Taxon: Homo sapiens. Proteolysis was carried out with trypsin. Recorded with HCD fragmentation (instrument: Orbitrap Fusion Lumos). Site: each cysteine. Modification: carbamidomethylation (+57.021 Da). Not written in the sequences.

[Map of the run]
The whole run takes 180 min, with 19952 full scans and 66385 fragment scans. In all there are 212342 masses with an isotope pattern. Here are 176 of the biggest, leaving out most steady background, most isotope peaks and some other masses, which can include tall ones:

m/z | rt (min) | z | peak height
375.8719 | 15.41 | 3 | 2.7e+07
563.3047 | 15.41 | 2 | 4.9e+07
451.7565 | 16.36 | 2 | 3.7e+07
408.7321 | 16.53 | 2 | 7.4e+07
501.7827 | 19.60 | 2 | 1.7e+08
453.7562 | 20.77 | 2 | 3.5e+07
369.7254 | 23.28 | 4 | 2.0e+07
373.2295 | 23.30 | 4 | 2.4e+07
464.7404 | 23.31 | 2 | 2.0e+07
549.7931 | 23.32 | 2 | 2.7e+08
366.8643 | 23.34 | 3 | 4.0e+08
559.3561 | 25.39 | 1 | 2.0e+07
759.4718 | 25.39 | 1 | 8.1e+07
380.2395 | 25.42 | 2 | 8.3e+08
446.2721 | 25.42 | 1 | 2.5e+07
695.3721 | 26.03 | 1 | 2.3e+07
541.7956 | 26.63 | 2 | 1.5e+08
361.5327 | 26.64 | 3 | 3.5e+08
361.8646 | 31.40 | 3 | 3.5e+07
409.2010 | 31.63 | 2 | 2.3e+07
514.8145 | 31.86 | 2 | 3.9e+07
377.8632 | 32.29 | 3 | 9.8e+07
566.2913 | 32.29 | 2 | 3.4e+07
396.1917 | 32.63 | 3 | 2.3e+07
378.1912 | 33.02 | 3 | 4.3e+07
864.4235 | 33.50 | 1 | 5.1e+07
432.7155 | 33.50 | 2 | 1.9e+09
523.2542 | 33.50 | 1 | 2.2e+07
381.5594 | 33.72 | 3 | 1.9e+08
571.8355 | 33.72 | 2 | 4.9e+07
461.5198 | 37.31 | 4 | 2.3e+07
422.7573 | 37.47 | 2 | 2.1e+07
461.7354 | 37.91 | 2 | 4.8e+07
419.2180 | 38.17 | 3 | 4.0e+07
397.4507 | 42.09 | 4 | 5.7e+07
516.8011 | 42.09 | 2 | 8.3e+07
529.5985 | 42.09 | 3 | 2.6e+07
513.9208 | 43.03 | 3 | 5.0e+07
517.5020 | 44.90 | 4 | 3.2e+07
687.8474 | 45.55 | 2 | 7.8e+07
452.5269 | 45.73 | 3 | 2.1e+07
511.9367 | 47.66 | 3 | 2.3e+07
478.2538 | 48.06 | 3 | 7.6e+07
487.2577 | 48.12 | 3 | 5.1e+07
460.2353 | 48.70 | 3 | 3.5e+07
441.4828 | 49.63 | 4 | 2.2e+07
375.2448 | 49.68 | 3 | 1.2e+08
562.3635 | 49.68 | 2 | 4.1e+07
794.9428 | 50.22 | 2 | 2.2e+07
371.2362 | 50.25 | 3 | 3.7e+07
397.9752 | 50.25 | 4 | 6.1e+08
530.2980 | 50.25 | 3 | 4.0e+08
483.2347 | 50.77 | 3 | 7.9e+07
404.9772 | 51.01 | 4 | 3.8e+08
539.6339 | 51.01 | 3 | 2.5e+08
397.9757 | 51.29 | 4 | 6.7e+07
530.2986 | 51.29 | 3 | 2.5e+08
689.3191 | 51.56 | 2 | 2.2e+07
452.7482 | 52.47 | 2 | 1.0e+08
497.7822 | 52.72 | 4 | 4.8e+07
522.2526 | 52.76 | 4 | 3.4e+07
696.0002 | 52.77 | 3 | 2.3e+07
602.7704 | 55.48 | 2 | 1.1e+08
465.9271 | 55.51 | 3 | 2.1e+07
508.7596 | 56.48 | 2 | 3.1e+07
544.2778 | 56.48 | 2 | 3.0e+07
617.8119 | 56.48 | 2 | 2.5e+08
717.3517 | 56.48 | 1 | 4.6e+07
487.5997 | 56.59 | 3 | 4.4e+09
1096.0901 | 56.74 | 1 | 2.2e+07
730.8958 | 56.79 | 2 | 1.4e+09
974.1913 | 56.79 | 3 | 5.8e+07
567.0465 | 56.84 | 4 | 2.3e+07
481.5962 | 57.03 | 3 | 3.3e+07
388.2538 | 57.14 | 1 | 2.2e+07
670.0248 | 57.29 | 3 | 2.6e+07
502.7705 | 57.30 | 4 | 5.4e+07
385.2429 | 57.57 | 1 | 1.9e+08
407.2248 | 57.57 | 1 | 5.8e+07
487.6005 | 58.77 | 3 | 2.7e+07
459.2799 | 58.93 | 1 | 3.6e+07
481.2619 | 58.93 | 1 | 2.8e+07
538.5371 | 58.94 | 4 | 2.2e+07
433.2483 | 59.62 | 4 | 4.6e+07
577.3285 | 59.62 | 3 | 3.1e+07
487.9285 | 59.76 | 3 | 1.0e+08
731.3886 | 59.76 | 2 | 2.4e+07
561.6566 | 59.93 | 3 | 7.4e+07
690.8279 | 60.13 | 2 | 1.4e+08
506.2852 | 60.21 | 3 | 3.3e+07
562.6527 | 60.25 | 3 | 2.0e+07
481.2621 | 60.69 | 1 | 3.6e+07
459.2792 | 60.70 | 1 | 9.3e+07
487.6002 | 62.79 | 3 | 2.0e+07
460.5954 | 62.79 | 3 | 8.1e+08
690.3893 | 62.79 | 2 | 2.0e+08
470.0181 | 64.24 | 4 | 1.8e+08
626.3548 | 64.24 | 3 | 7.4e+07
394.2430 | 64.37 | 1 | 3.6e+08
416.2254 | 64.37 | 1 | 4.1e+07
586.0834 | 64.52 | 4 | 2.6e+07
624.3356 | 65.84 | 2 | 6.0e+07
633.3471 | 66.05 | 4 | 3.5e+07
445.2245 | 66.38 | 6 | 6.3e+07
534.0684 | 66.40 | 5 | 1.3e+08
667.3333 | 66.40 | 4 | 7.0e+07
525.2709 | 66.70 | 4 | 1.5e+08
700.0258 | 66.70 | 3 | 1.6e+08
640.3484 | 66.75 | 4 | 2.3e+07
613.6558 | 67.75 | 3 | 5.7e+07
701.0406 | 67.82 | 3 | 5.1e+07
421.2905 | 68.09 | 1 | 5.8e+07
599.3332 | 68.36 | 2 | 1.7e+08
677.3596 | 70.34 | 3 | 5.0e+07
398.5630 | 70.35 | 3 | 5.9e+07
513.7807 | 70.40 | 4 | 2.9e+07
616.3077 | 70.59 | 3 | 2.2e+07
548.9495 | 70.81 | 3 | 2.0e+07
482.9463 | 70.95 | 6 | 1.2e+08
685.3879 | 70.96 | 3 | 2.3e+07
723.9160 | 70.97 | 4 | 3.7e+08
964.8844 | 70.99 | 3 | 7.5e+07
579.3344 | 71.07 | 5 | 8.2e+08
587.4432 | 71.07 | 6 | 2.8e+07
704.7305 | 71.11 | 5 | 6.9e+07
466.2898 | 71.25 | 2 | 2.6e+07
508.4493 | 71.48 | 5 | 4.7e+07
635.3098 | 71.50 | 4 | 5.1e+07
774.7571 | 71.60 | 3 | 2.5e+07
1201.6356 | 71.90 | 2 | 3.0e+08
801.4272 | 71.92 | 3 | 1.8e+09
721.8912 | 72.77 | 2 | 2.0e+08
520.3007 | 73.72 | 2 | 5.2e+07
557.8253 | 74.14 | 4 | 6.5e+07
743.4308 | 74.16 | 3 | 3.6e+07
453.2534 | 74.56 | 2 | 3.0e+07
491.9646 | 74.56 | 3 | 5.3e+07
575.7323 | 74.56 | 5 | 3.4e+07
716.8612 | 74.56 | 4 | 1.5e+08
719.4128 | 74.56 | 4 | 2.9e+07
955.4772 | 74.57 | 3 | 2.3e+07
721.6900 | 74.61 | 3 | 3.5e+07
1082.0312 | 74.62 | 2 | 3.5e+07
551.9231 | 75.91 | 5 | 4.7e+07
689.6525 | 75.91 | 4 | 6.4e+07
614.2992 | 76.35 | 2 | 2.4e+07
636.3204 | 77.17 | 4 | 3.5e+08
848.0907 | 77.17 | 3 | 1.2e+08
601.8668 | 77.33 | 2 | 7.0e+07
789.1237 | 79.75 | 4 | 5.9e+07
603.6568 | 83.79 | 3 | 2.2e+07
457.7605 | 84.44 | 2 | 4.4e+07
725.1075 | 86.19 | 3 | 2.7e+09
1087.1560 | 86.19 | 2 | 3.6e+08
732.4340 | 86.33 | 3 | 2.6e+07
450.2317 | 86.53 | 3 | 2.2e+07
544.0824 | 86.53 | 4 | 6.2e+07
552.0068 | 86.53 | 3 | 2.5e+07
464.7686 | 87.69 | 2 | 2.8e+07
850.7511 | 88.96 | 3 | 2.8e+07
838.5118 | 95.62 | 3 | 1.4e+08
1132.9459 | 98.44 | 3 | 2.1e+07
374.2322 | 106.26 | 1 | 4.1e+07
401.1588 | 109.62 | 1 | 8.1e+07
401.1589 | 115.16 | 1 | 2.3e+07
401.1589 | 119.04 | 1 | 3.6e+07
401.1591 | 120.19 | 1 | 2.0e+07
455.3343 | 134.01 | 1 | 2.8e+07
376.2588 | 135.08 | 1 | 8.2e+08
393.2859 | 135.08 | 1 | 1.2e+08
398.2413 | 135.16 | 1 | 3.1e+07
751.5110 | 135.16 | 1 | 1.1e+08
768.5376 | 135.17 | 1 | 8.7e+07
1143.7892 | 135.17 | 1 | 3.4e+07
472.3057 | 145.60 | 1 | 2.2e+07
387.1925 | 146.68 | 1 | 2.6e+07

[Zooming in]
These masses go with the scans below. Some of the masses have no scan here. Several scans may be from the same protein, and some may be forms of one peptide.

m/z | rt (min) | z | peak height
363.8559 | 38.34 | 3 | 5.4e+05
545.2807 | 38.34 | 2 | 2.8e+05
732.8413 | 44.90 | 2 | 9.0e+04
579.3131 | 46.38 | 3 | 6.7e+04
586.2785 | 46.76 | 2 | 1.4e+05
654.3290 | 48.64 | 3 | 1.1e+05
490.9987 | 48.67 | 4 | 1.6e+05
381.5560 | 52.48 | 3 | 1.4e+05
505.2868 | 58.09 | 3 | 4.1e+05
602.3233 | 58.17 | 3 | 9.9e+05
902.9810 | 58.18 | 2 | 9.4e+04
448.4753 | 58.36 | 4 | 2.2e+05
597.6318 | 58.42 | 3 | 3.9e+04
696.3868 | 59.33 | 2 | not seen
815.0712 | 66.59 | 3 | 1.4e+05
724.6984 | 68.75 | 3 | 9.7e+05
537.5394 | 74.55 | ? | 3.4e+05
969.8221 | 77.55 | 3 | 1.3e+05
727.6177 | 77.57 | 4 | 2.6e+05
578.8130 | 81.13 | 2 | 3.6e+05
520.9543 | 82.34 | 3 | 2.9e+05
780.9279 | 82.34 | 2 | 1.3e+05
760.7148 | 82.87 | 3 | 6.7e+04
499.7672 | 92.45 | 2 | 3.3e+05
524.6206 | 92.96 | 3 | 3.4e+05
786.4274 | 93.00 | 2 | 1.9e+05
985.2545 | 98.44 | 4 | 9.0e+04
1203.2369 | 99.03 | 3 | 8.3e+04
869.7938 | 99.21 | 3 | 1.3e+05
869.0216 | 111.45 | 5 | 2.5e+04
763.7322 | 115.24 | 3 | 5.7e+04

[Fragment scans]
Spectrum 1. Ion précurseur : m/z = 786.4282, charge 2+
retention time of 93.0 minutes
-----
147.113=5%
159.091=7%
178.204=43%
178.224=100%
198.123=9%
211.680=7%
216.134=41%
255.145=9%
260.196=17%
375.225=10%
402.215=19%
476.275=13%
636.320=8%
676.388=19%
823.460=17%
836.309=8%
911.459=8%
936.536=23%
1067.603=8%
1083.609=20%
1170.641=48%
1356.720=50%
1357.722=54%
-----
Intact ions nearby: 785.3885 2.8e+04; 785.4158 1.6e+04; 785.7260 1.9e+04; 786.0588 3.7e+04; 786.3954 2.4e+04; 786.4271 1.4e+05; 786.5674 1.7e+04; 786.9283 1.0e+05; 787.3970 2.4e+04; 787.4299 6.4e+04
Sequences that fit:
* SKWSFLFSLTDLK (0.99)
Protein: TBC1 domain family member 15 (TBC1D15, Q8TC07)
Annotation: y1 = 147.113 | y2 = 260.196 | y3 = 375.225 | y4 = 476.275 | y6 = 676.388 | y7 = 823.460 | y8 = 936.536 | y9 = 1083.609 | y10 = 1170.641 | y11 = 1356.720 | b2 = 216.134 | b3 = 402.215 | b5 = 636.320 | b2-H2O = 198.123 | imm(W) = 159.091 | y11 isotope = 1357.722

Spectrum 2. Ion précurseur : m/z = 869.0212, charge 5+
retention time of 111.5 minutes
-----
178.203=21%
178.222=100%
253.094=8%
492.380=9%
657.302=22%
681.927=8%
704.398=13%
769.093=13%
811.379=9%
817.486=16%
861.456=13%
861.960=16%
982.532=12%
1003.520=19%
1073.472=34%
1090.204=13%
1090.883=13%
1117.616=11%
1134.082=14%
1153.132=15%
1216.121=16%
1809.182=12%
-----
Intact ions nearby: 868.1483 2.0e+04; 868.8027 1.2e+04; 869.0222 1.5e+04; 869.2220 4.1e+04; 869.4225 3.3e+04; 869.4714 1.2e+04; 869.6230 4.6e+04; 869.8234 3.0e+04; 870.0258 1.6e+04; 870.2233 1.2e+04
Sequences that fit:
* GSIHDFPGFDPNQDAEALYTAMK[GG]GFGSDKEAILDIITSR (0.50)
* GSIHDFPGFDPNQDAEALYTAMKGFGSDK[GG]EAILDIITSR (0.10)
* anything else (0.40)
The fragments leave the site open.
Protein: Annexin A6 (ANXA6, P08133), if the peptide is right
Annotation (best match): y6 = 704.398 | y7 = 817.486 | y16^2 = 861.456 | y17^2 = 982.532 | y20^2 = 1134.082 | y29^3 = 1090.204 | b6 = 657.302 | b8 = 811.379 | b10 = 1073.472 | y16^2 isotope = 861.960

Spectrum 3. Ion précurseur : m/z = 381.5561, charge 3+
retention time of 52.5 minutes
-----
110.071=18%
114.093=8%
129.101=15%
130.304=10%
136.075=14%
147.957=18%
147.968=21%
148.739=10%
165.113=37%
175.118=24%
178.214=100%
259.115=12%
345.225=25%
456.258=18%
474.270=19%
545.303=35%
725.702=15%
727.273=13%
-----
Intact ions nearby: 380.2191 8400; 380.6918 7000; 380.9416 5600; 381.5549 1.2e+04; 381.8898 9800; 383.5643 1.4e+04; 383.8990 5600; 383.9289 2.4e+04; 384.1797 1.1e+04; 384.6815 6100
Sequences that fit:
* EK[GG]LIAELGR (0.99)
Protein: Centrosomal protein of 290 kDa (CEP290, O15078)
Annotation: y1 = 175.118 | y3 = 345.225 | y4 = 474.270 | y5 = 545.303 | b7^2 = 456.258

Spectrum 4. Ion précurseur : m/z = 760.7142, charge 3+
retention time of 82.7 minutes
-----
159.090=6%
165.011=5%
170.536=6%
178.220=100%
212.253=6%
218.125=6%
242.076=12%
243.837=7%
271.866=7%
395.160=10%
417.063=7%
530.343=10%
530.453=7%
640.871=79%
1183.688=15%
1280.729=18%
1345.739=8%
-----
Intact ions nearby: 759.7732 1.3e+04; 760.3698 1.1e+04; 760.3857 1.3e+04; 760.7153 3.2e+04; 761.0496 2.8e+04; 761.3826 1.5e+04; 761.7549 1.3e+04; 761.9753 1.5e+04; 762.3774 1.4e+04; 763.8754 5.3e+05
Sequences that fit:
* DSGYYWEVPPSEVQLLK[GG]R (0.60)
* anything else (0.40)
Protein: Serine/threonine-protein kinase A-Raf (ARAF, P10398), if the peptide is right
Annotation: y3 = 530.343 | y9 = 1183.688 | y10 = 1280.729 | y10^2 = 640.871 | b3-H2O = 242.076 | imm(W) = 159.090

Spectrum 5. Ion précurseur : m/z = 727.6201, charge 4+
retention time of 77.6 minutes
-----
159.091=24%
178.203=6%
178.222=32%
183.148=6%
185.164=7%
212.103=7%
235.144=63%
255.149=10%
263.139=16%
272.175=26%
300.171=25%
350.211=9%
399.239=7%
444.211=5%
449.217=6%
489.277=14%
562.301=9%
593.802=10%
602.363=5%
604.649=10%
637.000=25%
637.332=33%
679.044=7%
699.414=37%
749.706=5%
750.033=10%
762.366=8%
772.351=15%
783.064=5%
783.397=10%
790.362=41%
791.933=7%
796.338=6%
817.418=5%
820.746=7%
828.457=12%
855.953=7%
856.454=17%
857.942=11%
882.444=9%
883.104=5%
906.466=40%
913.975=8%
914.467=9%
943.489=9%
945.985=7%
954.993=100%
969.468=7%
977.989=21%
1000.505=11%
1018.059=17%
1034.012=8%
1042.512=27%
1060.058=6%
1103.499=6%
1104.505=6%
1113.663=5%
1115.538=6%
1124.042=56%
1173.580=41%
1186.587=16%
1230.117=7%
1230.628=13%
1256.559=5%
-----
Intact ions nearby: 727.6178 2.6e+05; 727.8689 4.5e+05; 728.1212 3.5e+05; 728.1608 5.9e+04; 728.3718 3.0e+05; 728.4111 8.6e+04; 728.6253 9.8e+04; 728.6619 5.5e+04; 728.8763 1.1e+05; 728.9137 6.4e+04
Sequences that fit:
* YVWLVYEQDRPLK[GG]CDEPILSNR (0.99)
Protein: Phosphatidylethanolamine-binding protein 1 (PEBP1, P30086)
Annotation: y4 = 489.277 | y5 = 602.363 | y6 = 699.414 | y6^2 = 350.211 | y7 = 828.457 | y8 = 943.489 | y13^2 = 856.454 | y15^2 = 977.989 | y16^2 = 1042.512 | y17^2 = 1124.042 | y17^3 = 749.706 | y18^2 = 1173.580 | y19^2 = 1230.117 | y20^3 = 882.444 | b2 = 263.139 | b3 = 449.217 | b4 = 562.301 | y15-NH3^2 = 969.468 | y17-NH3^2 = 1115.538 | a2 = 235.144 | int(WL-CO) = 272.175 | int(WL) = 300.171 | int(VWL) = 399.239 | imm(W) = 159.091 | y19^2 isotope = 1230.628

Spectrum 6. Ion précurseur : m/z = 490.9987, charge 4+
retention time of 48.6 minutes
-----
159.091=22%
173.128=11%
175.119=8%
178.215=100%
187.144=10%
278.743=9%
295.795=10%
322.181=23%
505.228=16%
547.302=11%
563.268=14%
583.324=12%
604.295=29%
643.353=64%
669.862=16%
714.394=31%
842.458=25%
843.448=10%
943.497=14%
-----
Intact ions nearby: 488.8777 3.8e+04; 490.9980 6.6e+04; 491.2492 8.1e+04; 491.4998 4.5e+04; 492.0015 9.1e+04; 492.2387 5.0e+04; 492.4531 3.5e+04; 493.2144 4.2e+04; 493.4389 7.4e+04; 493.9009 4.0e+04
Sequences that fit:
* KDSSSVVEWTQAPK[GG]ER (0.90)
Protein: TBC1 domain family member 15 (TBC1D15, Q8TC07)
Annotation: y1 = 175.119 | y4 = 643.353 | y4^2 = 322.181 | y5 = 714.394 | y6 = 842.458 | y7 = 943.497 | b5 = 505.228 | b6 = 604.295 | imm(W) = 159.091

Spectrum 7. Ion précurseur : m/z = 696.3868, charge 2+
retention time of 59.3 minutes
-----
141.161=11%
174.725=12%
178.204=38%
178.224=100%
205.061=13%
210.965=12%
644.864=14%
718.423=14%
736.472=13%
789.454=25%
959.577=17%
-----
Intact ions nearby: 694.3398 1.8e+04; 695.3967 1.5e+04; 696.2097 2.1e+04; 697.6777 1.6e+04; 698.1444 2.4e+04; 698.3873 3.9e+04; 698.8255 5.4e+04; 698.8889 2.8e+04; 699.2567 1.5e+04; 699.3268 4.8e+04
Sequences that fit:
* IGDFGLATVK[GG]TR (0.90)
Protein: Serine/threonine-protein kinase A-Raf (ARAF, P10398)
Annotation: y5 = 718.423 | y6 = 789.454 | y8 = 959.577

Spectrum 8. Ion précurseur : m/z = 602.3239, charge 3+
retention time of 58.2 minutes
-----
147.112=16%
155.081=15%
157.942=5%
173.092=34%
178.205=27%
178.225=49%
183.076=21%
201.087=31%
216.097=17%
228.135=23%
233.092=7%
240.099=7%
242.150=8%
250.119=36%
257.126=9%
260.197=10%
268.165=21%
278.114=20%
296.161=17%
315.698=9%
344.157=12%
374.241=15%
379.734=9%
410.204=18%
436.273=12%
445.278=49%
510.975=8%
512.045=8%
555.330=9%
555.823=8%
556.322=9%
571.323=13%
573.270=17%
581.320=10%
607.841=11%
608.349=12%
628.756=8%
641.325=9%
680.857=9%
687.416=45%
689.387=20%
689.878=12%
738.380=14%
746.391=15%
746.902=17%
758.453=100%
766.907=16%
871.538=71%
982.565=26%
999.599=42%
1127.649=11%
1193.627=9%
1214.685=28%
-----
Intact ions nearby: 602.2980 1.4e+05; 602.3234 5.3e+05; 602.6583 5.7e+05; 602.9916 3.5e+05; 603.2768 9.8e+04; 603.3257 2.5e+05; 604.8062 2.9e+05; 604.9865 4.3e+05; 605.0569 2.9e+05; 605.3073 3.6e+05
Sequences that fit:
* EAINYSQQLAK[GG]ANLK (0.99)
Protein: Centrosomal protein of 290 kDa (CEP290, O15078)
Annotation: y1 = 147.112 | y2 = 260.197 | y3 = 374.241 | y4 = 445.278 | y5 = 687.416 | y6 = 758.453 | y6^2 = 379.734 | y7 = 871.538 | y7^2 = 436.273 | y8 = 999.599 | y9 = 1127.649 | y10 = 1214.685 | y10^2 = 607.841 | y11^2 = 689.387 | y12^2 = 746.391 | b2 = 201.087 | b11^2 = 680.857 | y8-NH3 = 982.565 | y9-NH3^2 = 555.823 | b2-H2O = 183.076 | b3-H2O = 296.161 | b4-H2O = 410.204 | b5-H2O = 573.270 | a2 = 173.092 | int(SQ) = 216.097 | int(IN) = 228.135 | int(QL) = 242.150 | int(NY-CO) = 250.119 | int(QQ) = 257.126 | int(NY) = 278.114 | int(SQQ) = 344.157 | y9-NH3^2 isotope = 556.322

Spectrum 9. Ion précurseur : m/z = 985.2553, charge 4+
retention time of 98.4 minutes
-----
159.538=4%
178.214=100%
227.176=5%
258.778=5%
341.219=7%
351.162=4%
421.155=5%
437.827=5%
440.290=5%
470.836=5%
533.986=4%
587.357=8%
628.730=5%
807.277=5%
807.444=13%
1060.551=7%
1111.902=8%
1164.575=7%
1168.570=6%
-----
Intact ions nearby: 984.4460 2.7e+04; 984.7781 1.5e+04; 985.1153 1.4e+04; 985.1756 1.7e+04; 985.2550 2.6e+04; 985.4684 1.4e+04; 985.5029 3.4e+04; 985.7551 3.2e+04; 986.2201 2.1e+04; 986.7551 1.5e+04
Sequences that fit:
* ILNVPQELYEK[GG]GYVKDVDDGLQAAEEVGYPVMIK via the M+1 peak (0.30)
* ILNVPQELYEKGYVK[GG]DVDDGLQAAEEVGYPVMIK via the M+1 peak (0.30)
* anything else (0.40)
The fragments leave the site open.
Protein: Acetyl-CoA carboxylase 1 (ACACA, Q13085), if the peptide is right
Annotation (best match): y5 = 587.357 | y7 = 807.444 | b2 = 227.176 | b3 = 341.219 | b4 = 440.290

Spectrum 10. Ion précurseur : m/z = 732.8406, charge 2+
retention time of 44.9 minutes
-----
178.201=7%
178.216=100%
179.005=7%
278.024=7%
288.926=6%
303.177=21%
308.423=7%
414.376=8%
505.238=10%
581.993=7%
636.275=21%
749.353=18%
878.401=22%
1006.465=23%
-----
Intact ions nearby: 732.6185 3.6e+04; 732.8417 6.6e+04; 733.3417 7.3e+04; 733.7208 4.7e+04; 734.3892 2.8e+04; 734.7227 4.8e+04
Sequences that fit:
* [Acetyl]-SSK[GG]QEIMSDQR (0.99)
Protein: ESF1 homolog (ESF1, Q9H501)
Annotation: y2 = 303.177 | y4 = 505.238 | y5 = 636.275 | y6 = 749.353 | y7 = 878.401 | y8 = 1006.465

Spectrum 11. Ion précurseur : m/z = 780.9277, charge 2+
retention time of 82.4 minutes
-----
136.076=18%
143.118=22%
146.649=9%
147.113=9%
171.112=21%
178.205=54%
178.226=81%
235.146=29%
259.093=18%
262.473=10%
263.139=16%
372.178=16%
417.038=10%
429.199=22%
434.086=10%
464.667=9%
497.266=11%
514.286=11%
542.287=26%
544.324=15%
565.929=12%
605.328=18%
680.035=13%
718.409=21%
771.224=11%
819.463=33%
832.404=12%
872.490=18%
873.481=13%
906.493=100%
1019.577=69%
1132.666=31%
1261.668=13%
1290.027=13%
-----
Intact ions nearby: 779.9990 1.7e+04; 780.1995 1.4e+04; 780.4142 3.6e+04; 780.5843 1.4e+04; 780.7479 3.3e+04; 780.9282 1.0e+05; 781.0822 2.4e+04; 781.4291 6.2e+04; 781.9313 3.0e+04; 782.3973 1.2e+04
Sequences that fit:
* GLEELISTLK[GG]DTK (0.95)
Protein: Centrosomal protein of 290 kDa (CEP290, O15078)
Annotation: y1 = 147.113 | y4 = 605.328 | y5 = 718.409 | y6 = 819.463 | y7 = 906.493 | y8 = 1019.577 | y9 = 1132.666 | b2 = 171.112 | b4 = 429.199 | b5 = 542.287 | a2 = 143.118 | a5 = 514.286 | int(EE) = 259.093 | int(LEE) = 372.178

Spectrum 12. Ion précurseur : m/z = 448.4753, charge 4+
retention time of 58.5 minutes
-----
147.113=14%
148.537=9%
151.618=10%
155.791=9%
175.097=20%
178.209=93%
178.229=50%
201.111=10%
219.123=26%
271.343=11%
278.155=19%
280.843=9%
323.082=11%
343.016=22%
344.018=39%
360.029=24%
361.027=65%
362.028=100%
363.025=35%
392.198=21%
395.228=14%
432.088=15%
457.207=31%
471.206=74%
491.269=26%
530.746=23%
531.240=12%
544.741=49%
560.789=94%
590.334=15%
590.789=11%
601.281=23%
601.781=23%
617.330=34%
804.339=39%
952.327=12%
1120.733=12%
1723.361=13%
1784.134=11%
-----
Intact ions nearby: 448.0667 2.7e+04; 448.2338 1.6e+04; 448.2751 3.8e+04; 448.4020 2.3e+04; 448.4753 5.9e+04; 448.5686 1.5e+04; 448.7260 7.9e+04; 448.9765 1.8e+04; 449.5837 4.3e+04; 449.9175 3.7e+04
Sequences that fit:
* YREW[Dioxidation]HHFLVVNMK (0.85)
* anything else (0.15)
Protein: Phosphatidylethanolamine-binding protein 1 (PEBP1, P30086)
Annotation: y1 = 147.113 | y2 = 278.155 | y3 = 392.198 | y4 = 491.269 | y5 = 590.334 | b5 = 804.339 | b6^2 = 471.206 | b7^2 = 544.741 | b8^2 = 601.281 | b8^2 isotope = 601.781

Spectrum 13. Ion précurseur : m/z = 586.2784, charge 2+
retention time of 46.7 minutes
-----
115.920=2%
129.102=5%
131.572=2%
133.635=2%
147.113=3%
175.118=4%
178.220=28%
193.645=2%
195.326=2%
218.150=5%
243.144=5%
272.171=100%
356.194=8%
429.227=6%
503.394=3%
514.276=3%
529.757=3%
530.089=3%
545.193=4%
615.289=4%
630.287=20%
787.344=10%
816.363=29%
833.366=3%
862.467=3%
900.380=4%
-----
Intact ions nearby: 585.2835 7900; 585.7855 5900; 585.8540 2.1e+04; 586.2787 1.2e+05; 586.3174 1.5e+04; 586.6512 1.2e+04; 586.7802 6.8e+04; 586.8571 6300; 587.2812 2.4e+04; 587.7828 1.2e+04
Sequences that fit:
* [Acetyl]-AK[GG]WGEGDPR (0.99)
Protein: Activator of 90 kDa heat shock protein ATPase homolog 1 (AHSA1, O95433)
Annotation: y1 = 175.118 | y2 = 272.171 | y6 = 630.287 | y7 = 816.363 | y8^2 = 529.757 | b2 = 356.194 | b7 = 900.380 | a3 = 514.276 | int(K[GG]W) = 429.227 | int(K[GG]WGE) = 615.289

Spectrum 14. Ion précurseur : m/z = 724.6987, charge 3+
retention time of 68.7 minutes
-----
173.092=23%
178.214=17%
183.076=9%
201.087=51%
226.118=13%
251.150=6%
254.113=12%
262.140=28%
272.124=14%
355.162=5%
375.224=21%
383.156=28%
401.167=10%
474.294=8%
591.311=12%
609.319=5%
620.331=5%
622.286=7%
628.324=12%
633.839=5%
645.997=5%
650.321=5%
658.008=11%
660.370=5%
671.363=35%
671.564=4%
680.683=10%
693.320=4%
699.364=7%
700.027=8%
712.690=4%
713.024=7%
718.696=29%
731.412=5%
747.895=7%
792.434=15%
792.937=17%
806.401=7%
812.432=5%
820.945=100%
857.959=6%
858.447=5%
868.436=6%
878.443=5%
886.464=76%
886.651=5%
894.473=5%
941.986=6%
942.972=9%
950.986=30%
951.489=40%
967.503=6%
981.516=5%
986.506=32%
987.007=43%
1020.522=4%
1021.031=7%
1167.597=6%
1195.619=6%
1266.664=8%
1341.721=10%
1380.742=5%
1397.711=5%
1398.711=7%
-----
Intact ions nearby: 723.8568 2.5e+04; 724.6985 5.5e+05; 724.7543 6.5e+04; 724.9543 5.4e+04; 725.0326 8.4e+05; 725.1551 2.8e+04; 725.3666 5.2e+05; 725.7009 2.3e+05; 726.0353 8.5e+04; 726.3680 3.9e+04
Sequences that fit: unassigned

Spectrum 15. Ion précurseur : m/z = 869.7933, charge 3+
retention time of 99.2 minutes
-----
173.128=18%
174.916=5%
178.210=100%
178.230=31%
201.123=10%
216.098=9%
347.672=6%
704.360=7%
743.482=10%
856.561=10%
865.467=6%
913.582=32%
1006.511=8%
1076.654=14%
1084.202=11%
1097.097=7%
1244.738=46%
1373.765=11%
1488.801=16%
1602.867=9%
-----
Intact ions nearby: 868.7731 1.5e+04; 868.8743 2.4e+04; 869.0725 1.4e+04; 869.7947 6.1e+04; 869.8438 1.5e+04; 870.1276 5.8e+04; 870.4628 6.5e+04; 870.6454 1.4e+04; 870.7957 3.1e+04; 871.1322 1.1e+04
Sequences that fit:
* SLSQSFENLLDEPAYGLIQK[GG]IK (0.90)
Protein: a variant or close relative of TBC1 domain family member 15 (TBC1D15, Q8TC07)
Annotation: y5 = 743.482 | y6 = 856.561 | y7 = 913.582 | y8 = 1076.654 | y10 = 1244.738 | y11 = 1373.765 | y12 = 1488.801 | b2 = 201.123 | a2 = 173.128 | int(SQ) = 216.098

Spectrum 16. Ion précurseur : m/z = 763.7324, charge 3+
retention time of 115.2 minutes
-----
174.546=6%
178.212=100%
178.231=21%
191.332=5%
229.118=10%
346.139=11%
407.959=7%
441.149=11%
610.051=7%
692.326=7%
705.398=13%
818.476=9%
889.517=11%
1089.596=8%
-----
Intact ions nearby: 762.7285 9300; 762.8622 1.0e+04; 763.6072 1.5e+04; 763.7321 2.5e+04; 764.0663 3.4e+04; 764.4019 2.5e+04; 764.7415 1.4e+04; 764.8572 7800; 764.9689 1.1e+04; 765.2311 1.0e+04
Sequences that fit:
* IDVEDILCK[GG]AEAISLQMVK (0.90)
Protein: TBC1 domain family member 15 (TBC1D15, Q8TC07)
Annotation: y6 = 705.398 | y7 = 818.476 | y8 = 889.517 | y10 = 1089.596 | b2 = 229.118 | b11-NH3^2 = 692.326

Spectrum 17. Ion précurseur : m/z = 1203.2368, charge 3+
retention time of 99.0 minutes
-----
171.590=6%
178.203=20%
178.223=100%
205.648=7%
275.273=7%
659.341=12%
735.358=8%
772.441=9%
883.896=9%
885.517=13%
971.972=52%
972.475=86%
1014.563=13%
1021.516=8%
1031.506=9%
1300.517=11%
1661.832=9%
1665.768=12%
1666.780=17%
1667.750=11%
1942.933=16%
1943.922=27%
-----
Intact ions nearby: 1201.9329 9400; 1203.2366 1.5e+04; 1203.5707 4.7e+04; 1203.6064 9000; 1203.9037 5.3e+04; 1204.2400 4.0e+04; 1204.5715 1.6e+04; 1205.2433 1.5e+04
Sequences that fit:
* GNTK[GG]VMSEMLTEMVPGQEDSSDLELLQELNR (0.60)
* anything else (0.40)
Protein: TOM1-like protein 2 (TOM1L2, Q6ZVM7), if the peptide is right
Annotation: y5 = 659.341 | y6 = 772.441 | y7 = 885.517 | y8 = 1014.563 | y17 = 1942.933 | y17^2 = 971.972 | y18^2 = 1021.516 | b14 = 1665.768 | y17^2 isotope = 972.475 | b14 isotope = 1666.780 | y17 isotope = 1943.922

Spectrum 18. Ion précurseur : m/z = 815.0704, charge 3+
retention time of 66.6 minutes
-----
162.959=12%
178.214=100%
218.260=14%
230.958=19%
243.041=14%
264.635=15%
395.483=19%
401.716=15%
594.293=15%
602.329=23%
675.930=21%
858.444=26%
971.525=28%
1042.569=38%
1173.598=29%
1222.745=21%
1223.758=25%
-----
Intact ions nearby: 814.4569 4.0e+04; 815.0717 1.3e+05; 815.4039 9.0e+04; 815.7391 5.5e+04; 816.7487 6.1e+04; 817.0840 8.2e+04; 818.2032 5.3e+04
Sequences that fit:
* NAQLDADK[GG]SNVMALQQGIQER (0.90)
Protein: Centrosomal protein of 290 kDa (CEP290, O15078)
Annotation: y5 = 602.329 | y7 = 858.444 | y8 = 971.525 | y9 = 1042.569 | y10 = 1173.598

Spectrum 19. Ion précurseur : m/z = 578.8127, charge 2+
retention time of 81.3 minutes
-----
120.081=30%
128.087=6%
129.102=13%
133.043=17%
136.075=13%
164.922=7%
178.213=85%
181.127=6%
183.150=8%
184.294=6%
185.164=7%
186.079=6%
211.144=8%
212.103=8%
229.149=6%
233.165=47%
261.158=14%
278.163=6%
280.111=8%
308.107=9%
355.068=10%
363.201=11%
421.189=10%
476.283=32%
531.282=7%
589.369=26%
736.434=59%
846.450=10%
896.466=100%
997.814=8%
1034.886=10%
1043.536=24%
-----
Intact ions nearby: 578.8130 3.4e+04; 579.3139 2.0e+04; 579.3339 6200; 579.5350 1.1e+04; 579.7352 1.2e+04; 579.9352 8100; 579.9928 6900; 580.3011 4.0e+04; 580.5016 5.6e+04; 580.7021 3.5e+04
Sequences that fit:
* IFCFILSTR (0.99)
Protein: Helicase SRCAP (SRCAP, Q6ZRS2)
Annotation: y3 = 363.201 | y4 = 476.283 | y5 = 589.369 | y6 = 736.434 | y7 = 896.466 | y8 = 1043.536 | b2 = 261.158 | b3 = 421.189 | a2 = 233.165 | int(FC-CO) = 280.111 | int(FC) = 308.107 | imm(F) = 120.081 | imm(C(cam)) = 133.043

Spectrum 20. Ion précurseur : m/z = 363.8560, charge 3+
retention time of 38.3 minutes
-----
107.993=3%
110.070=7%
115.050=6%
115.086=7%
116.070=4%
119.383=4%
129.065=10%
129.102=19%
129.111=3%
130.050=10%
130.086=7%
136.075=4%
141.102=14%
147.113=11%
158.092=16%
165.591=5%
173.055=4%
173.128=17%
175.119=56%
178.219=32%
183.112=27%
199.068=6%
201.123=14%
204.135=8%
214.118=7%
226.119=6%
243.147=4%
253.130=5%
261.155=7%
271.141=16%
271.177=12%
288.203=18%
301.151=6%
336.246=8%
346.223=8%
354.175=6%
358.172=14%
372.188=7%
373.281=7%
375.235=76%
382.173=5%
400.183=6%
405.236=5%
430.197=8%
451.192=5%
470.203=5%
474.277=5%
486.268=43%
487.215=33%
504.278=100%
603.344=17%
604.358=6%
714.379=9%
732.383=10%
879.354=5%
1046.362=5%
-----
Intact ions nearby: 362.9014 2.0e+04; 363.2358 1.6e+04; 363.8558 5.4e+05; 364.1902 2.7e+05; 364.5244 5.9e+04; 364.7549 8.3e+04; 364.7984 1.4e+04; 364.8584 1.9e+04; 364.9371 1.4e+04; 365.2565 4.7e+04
Sequences that fit:
* DK[GG]EVESLR (0.99)
Protein: Centrosomal protein of 290 kDa (CEP290, O15078)
Annotation: y1 = 175.119 | y2 = 288.203 | y3 = 375.235 | y4 = 504.278 | y5 = 603.344 | y6 = 732.383 | b2 = 358.172 | b3 = 487.215 | y1-NH3 = 158.092 | y2-NH3 = 271.177 | y4-H2O = 486.268 | y6-H2O = 714.379 | int(SL-CO) = 173.128 | int(SL-H2O) = 183.112 | int(SL) = 201.123 | int(K[GG]E-H2O) = 354.175 | int(K[GG]E) = 372.188

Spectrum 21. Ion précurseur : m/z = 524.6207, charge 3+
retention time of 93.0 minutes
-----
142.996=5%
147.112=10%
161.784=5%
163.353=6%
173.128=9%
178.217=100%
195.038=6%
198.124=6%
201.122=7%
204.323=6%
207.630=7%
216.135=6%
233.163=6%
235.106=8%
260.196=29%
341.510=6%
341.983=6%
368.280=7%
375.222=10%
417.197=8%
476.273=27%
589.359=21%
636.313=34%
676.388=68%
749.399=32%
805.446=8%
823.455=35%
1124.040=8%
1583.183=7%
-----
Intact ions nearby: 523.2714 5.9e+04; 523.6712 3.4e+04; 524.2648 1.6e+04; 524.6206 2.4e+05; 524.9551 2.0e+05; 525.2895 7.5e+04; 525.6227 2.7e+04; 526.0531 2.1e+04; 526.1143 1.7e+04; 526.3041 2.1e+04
The same neutral mass as scan 1, at another charge and at about the same time. Recurring here: that scan's b2, b5, y1, y2, y3, y4, y6 and y7.
Sequences that fit:
* SKWSFLFSLTDLK (0.99)
Protein: TBC1 domain family member 15 (TBC1D15, Q8TC07)
Annotation: y1 = 147.112 | y2 = 260.196 | y3 = 375.222 | y4 = 476.273 | y5 = 589.359 | y6 = 676.388 | y7 = 823.455 | b2 = 216.135 | b5 = 636.313 | b6 = 749.399 | y7-H2O = 805.446 | b2-H2O = 198.124 | int(SL-CO) = 173.128 | int(SL) = 201.122 | int(SF) = 235.106 | int(SLTD) = 417.197

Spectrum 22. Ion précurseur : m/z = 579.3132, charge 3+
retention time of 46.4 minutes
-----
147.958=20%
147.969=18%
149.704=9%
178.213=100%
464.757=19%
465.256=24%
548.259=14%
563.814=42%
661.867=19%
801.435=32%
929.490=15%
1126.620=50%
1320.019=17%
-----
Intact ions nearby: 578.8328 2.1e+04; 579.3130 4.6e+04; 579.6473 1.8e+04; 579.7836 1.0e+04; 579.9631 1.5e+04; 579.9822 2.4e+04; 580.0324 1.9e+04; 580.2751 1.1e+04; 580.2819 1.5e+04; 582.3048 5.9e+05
Sequences that fit:
* QSPTPVPTNK[GG]HFIR (0.60)
* anything else (0.40)
Protein: Centrosomal protein of 290 kDa (CEP290, O15078), if the peptide is right
Annotation: y6^2 = 464.757 | y8 = 1126.620 | y8^2 = 563.814 | y10^2 = 661.867

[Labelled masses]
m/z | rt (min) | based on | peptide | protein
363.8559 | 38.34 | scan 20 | DK[GG]EVESLR | CEP290
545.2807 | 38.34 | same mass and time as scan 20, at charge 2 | DK[GG]EVESLR | CEP290
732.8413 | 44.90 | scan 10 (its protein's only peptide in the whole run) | [Acetyl]-SSK[GG]QEIMSDQR | ESF1 (rests on one peptide)
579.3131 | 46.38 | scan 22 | QSPTPVPTNK[GG]HFIR (uncertain) | CEP290, if the peptide is right
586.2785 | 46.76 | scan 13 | [Acetyl]-AK[GG]WGEGDPR | AHSA1
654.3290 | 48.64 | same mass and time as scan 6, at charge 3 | KDSSSVVEWTQAPK[GG]ER | TBC1D15
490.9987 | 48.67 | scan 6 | KDSSSVVEWTQAPK[GG]ER | TBC1D15
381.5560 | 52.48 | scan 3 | EK[GG]LIAELGR | CEP290
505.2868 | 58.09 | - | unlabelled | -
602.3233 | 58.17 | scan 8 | EAINYSQQLAK[GG]ANLK | CEP290
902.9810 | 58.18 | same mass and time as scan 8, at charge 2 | EAINYSQQLAK[GG]ANLK | CEP290
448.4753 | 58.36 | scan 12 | YREW[Dioxidation]HHFLVVNMK | PEBP1
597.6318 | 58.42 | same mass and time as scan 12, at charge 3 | YREW[Dioxidation]HHFLVVNMK | PEBP1
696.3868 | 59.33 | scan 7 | IGDFGLATVK[GG]TR | ARAF
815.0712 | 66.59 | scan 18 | NAQLDADK[GG]SNVMALQQGIQER | CEP290
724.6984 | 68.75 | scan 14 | unlabelled | -
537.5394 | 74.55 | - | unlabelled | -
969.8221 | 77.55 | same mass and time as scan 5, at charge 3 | YVWLVYEQDRPLK[GG]CDEPILSNR | PEBP1
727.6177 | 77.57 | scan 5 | YVWLVYEQDRPLK[GG]CDEPILSNR | PEBP1
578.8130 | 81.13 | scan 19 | IFCFILSTR | SRCAP
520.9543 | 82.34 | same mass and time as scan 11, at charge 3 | GLEELISTLK[GG]DTK | CEP290
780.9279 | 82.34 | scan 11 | GLEELISTLK[GG]DTK | CEP290
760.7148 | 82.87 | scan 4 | DSGYYWEVPPSEVQLLK[GG]R (uncertain) | ARAF, if the peptide is right
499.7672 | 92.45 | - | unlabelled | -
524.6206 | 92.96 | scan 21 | SKWSFLFSLTDLK | TBC1D15
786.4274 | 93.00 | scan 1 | SKWSFLFSLTDLK | TBC1D15
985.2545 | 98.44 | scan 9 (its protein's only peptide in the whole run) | ILNVPQELYEK[GG]GYVKDVDDGLQAAEEVGYPVMIK via the M+1 peak (only a guess) | ACACA, if the peptide is right (rests on one peptide)
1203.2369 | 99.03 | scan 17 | GNTK[GG]VMSEMLTEMVPGQEDSSDLELLQELNR (uncertain) | TOM1L2, if the peptide is right
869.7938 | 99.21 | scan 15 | SLSQSFENLLDEPAYGLIQK[GG]IK | a variant or close relative of TBC1D15
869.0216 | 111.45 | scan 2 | GSIHDFPGFDPNQDAEALYTAMK[GG]GFGSDKEAILDIITSR (only a guess) | ANXA6, if the peptide is right
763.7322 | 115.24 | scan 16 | IDVEDILCK[GG]AEAISLQMVK | TBC1D15

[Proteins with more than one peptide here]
- Scans 1, 6, 15, 16 and 21: 4 peptides of TBC1 domain family member 15 (TBC1D15, Q8TC07) or of its close relatives.
- Scans 3, 8, 11, 18 and 20: 5 peptides of Centrosomal protein of 290 kDa (CEP290, O15078). These scans cover residues 340-360, 725-739, 1177-1184, 1327-1339 and 1516-1524 of its 2479 residues. Scan 22 may belong here too.
- Scans 5 and 12: 2 peptides of Phosphatidylethanolamine-binding protein 1 (PEBP1, P30086). These scans cover residues 81-93 and 120-141 of its 187 residues.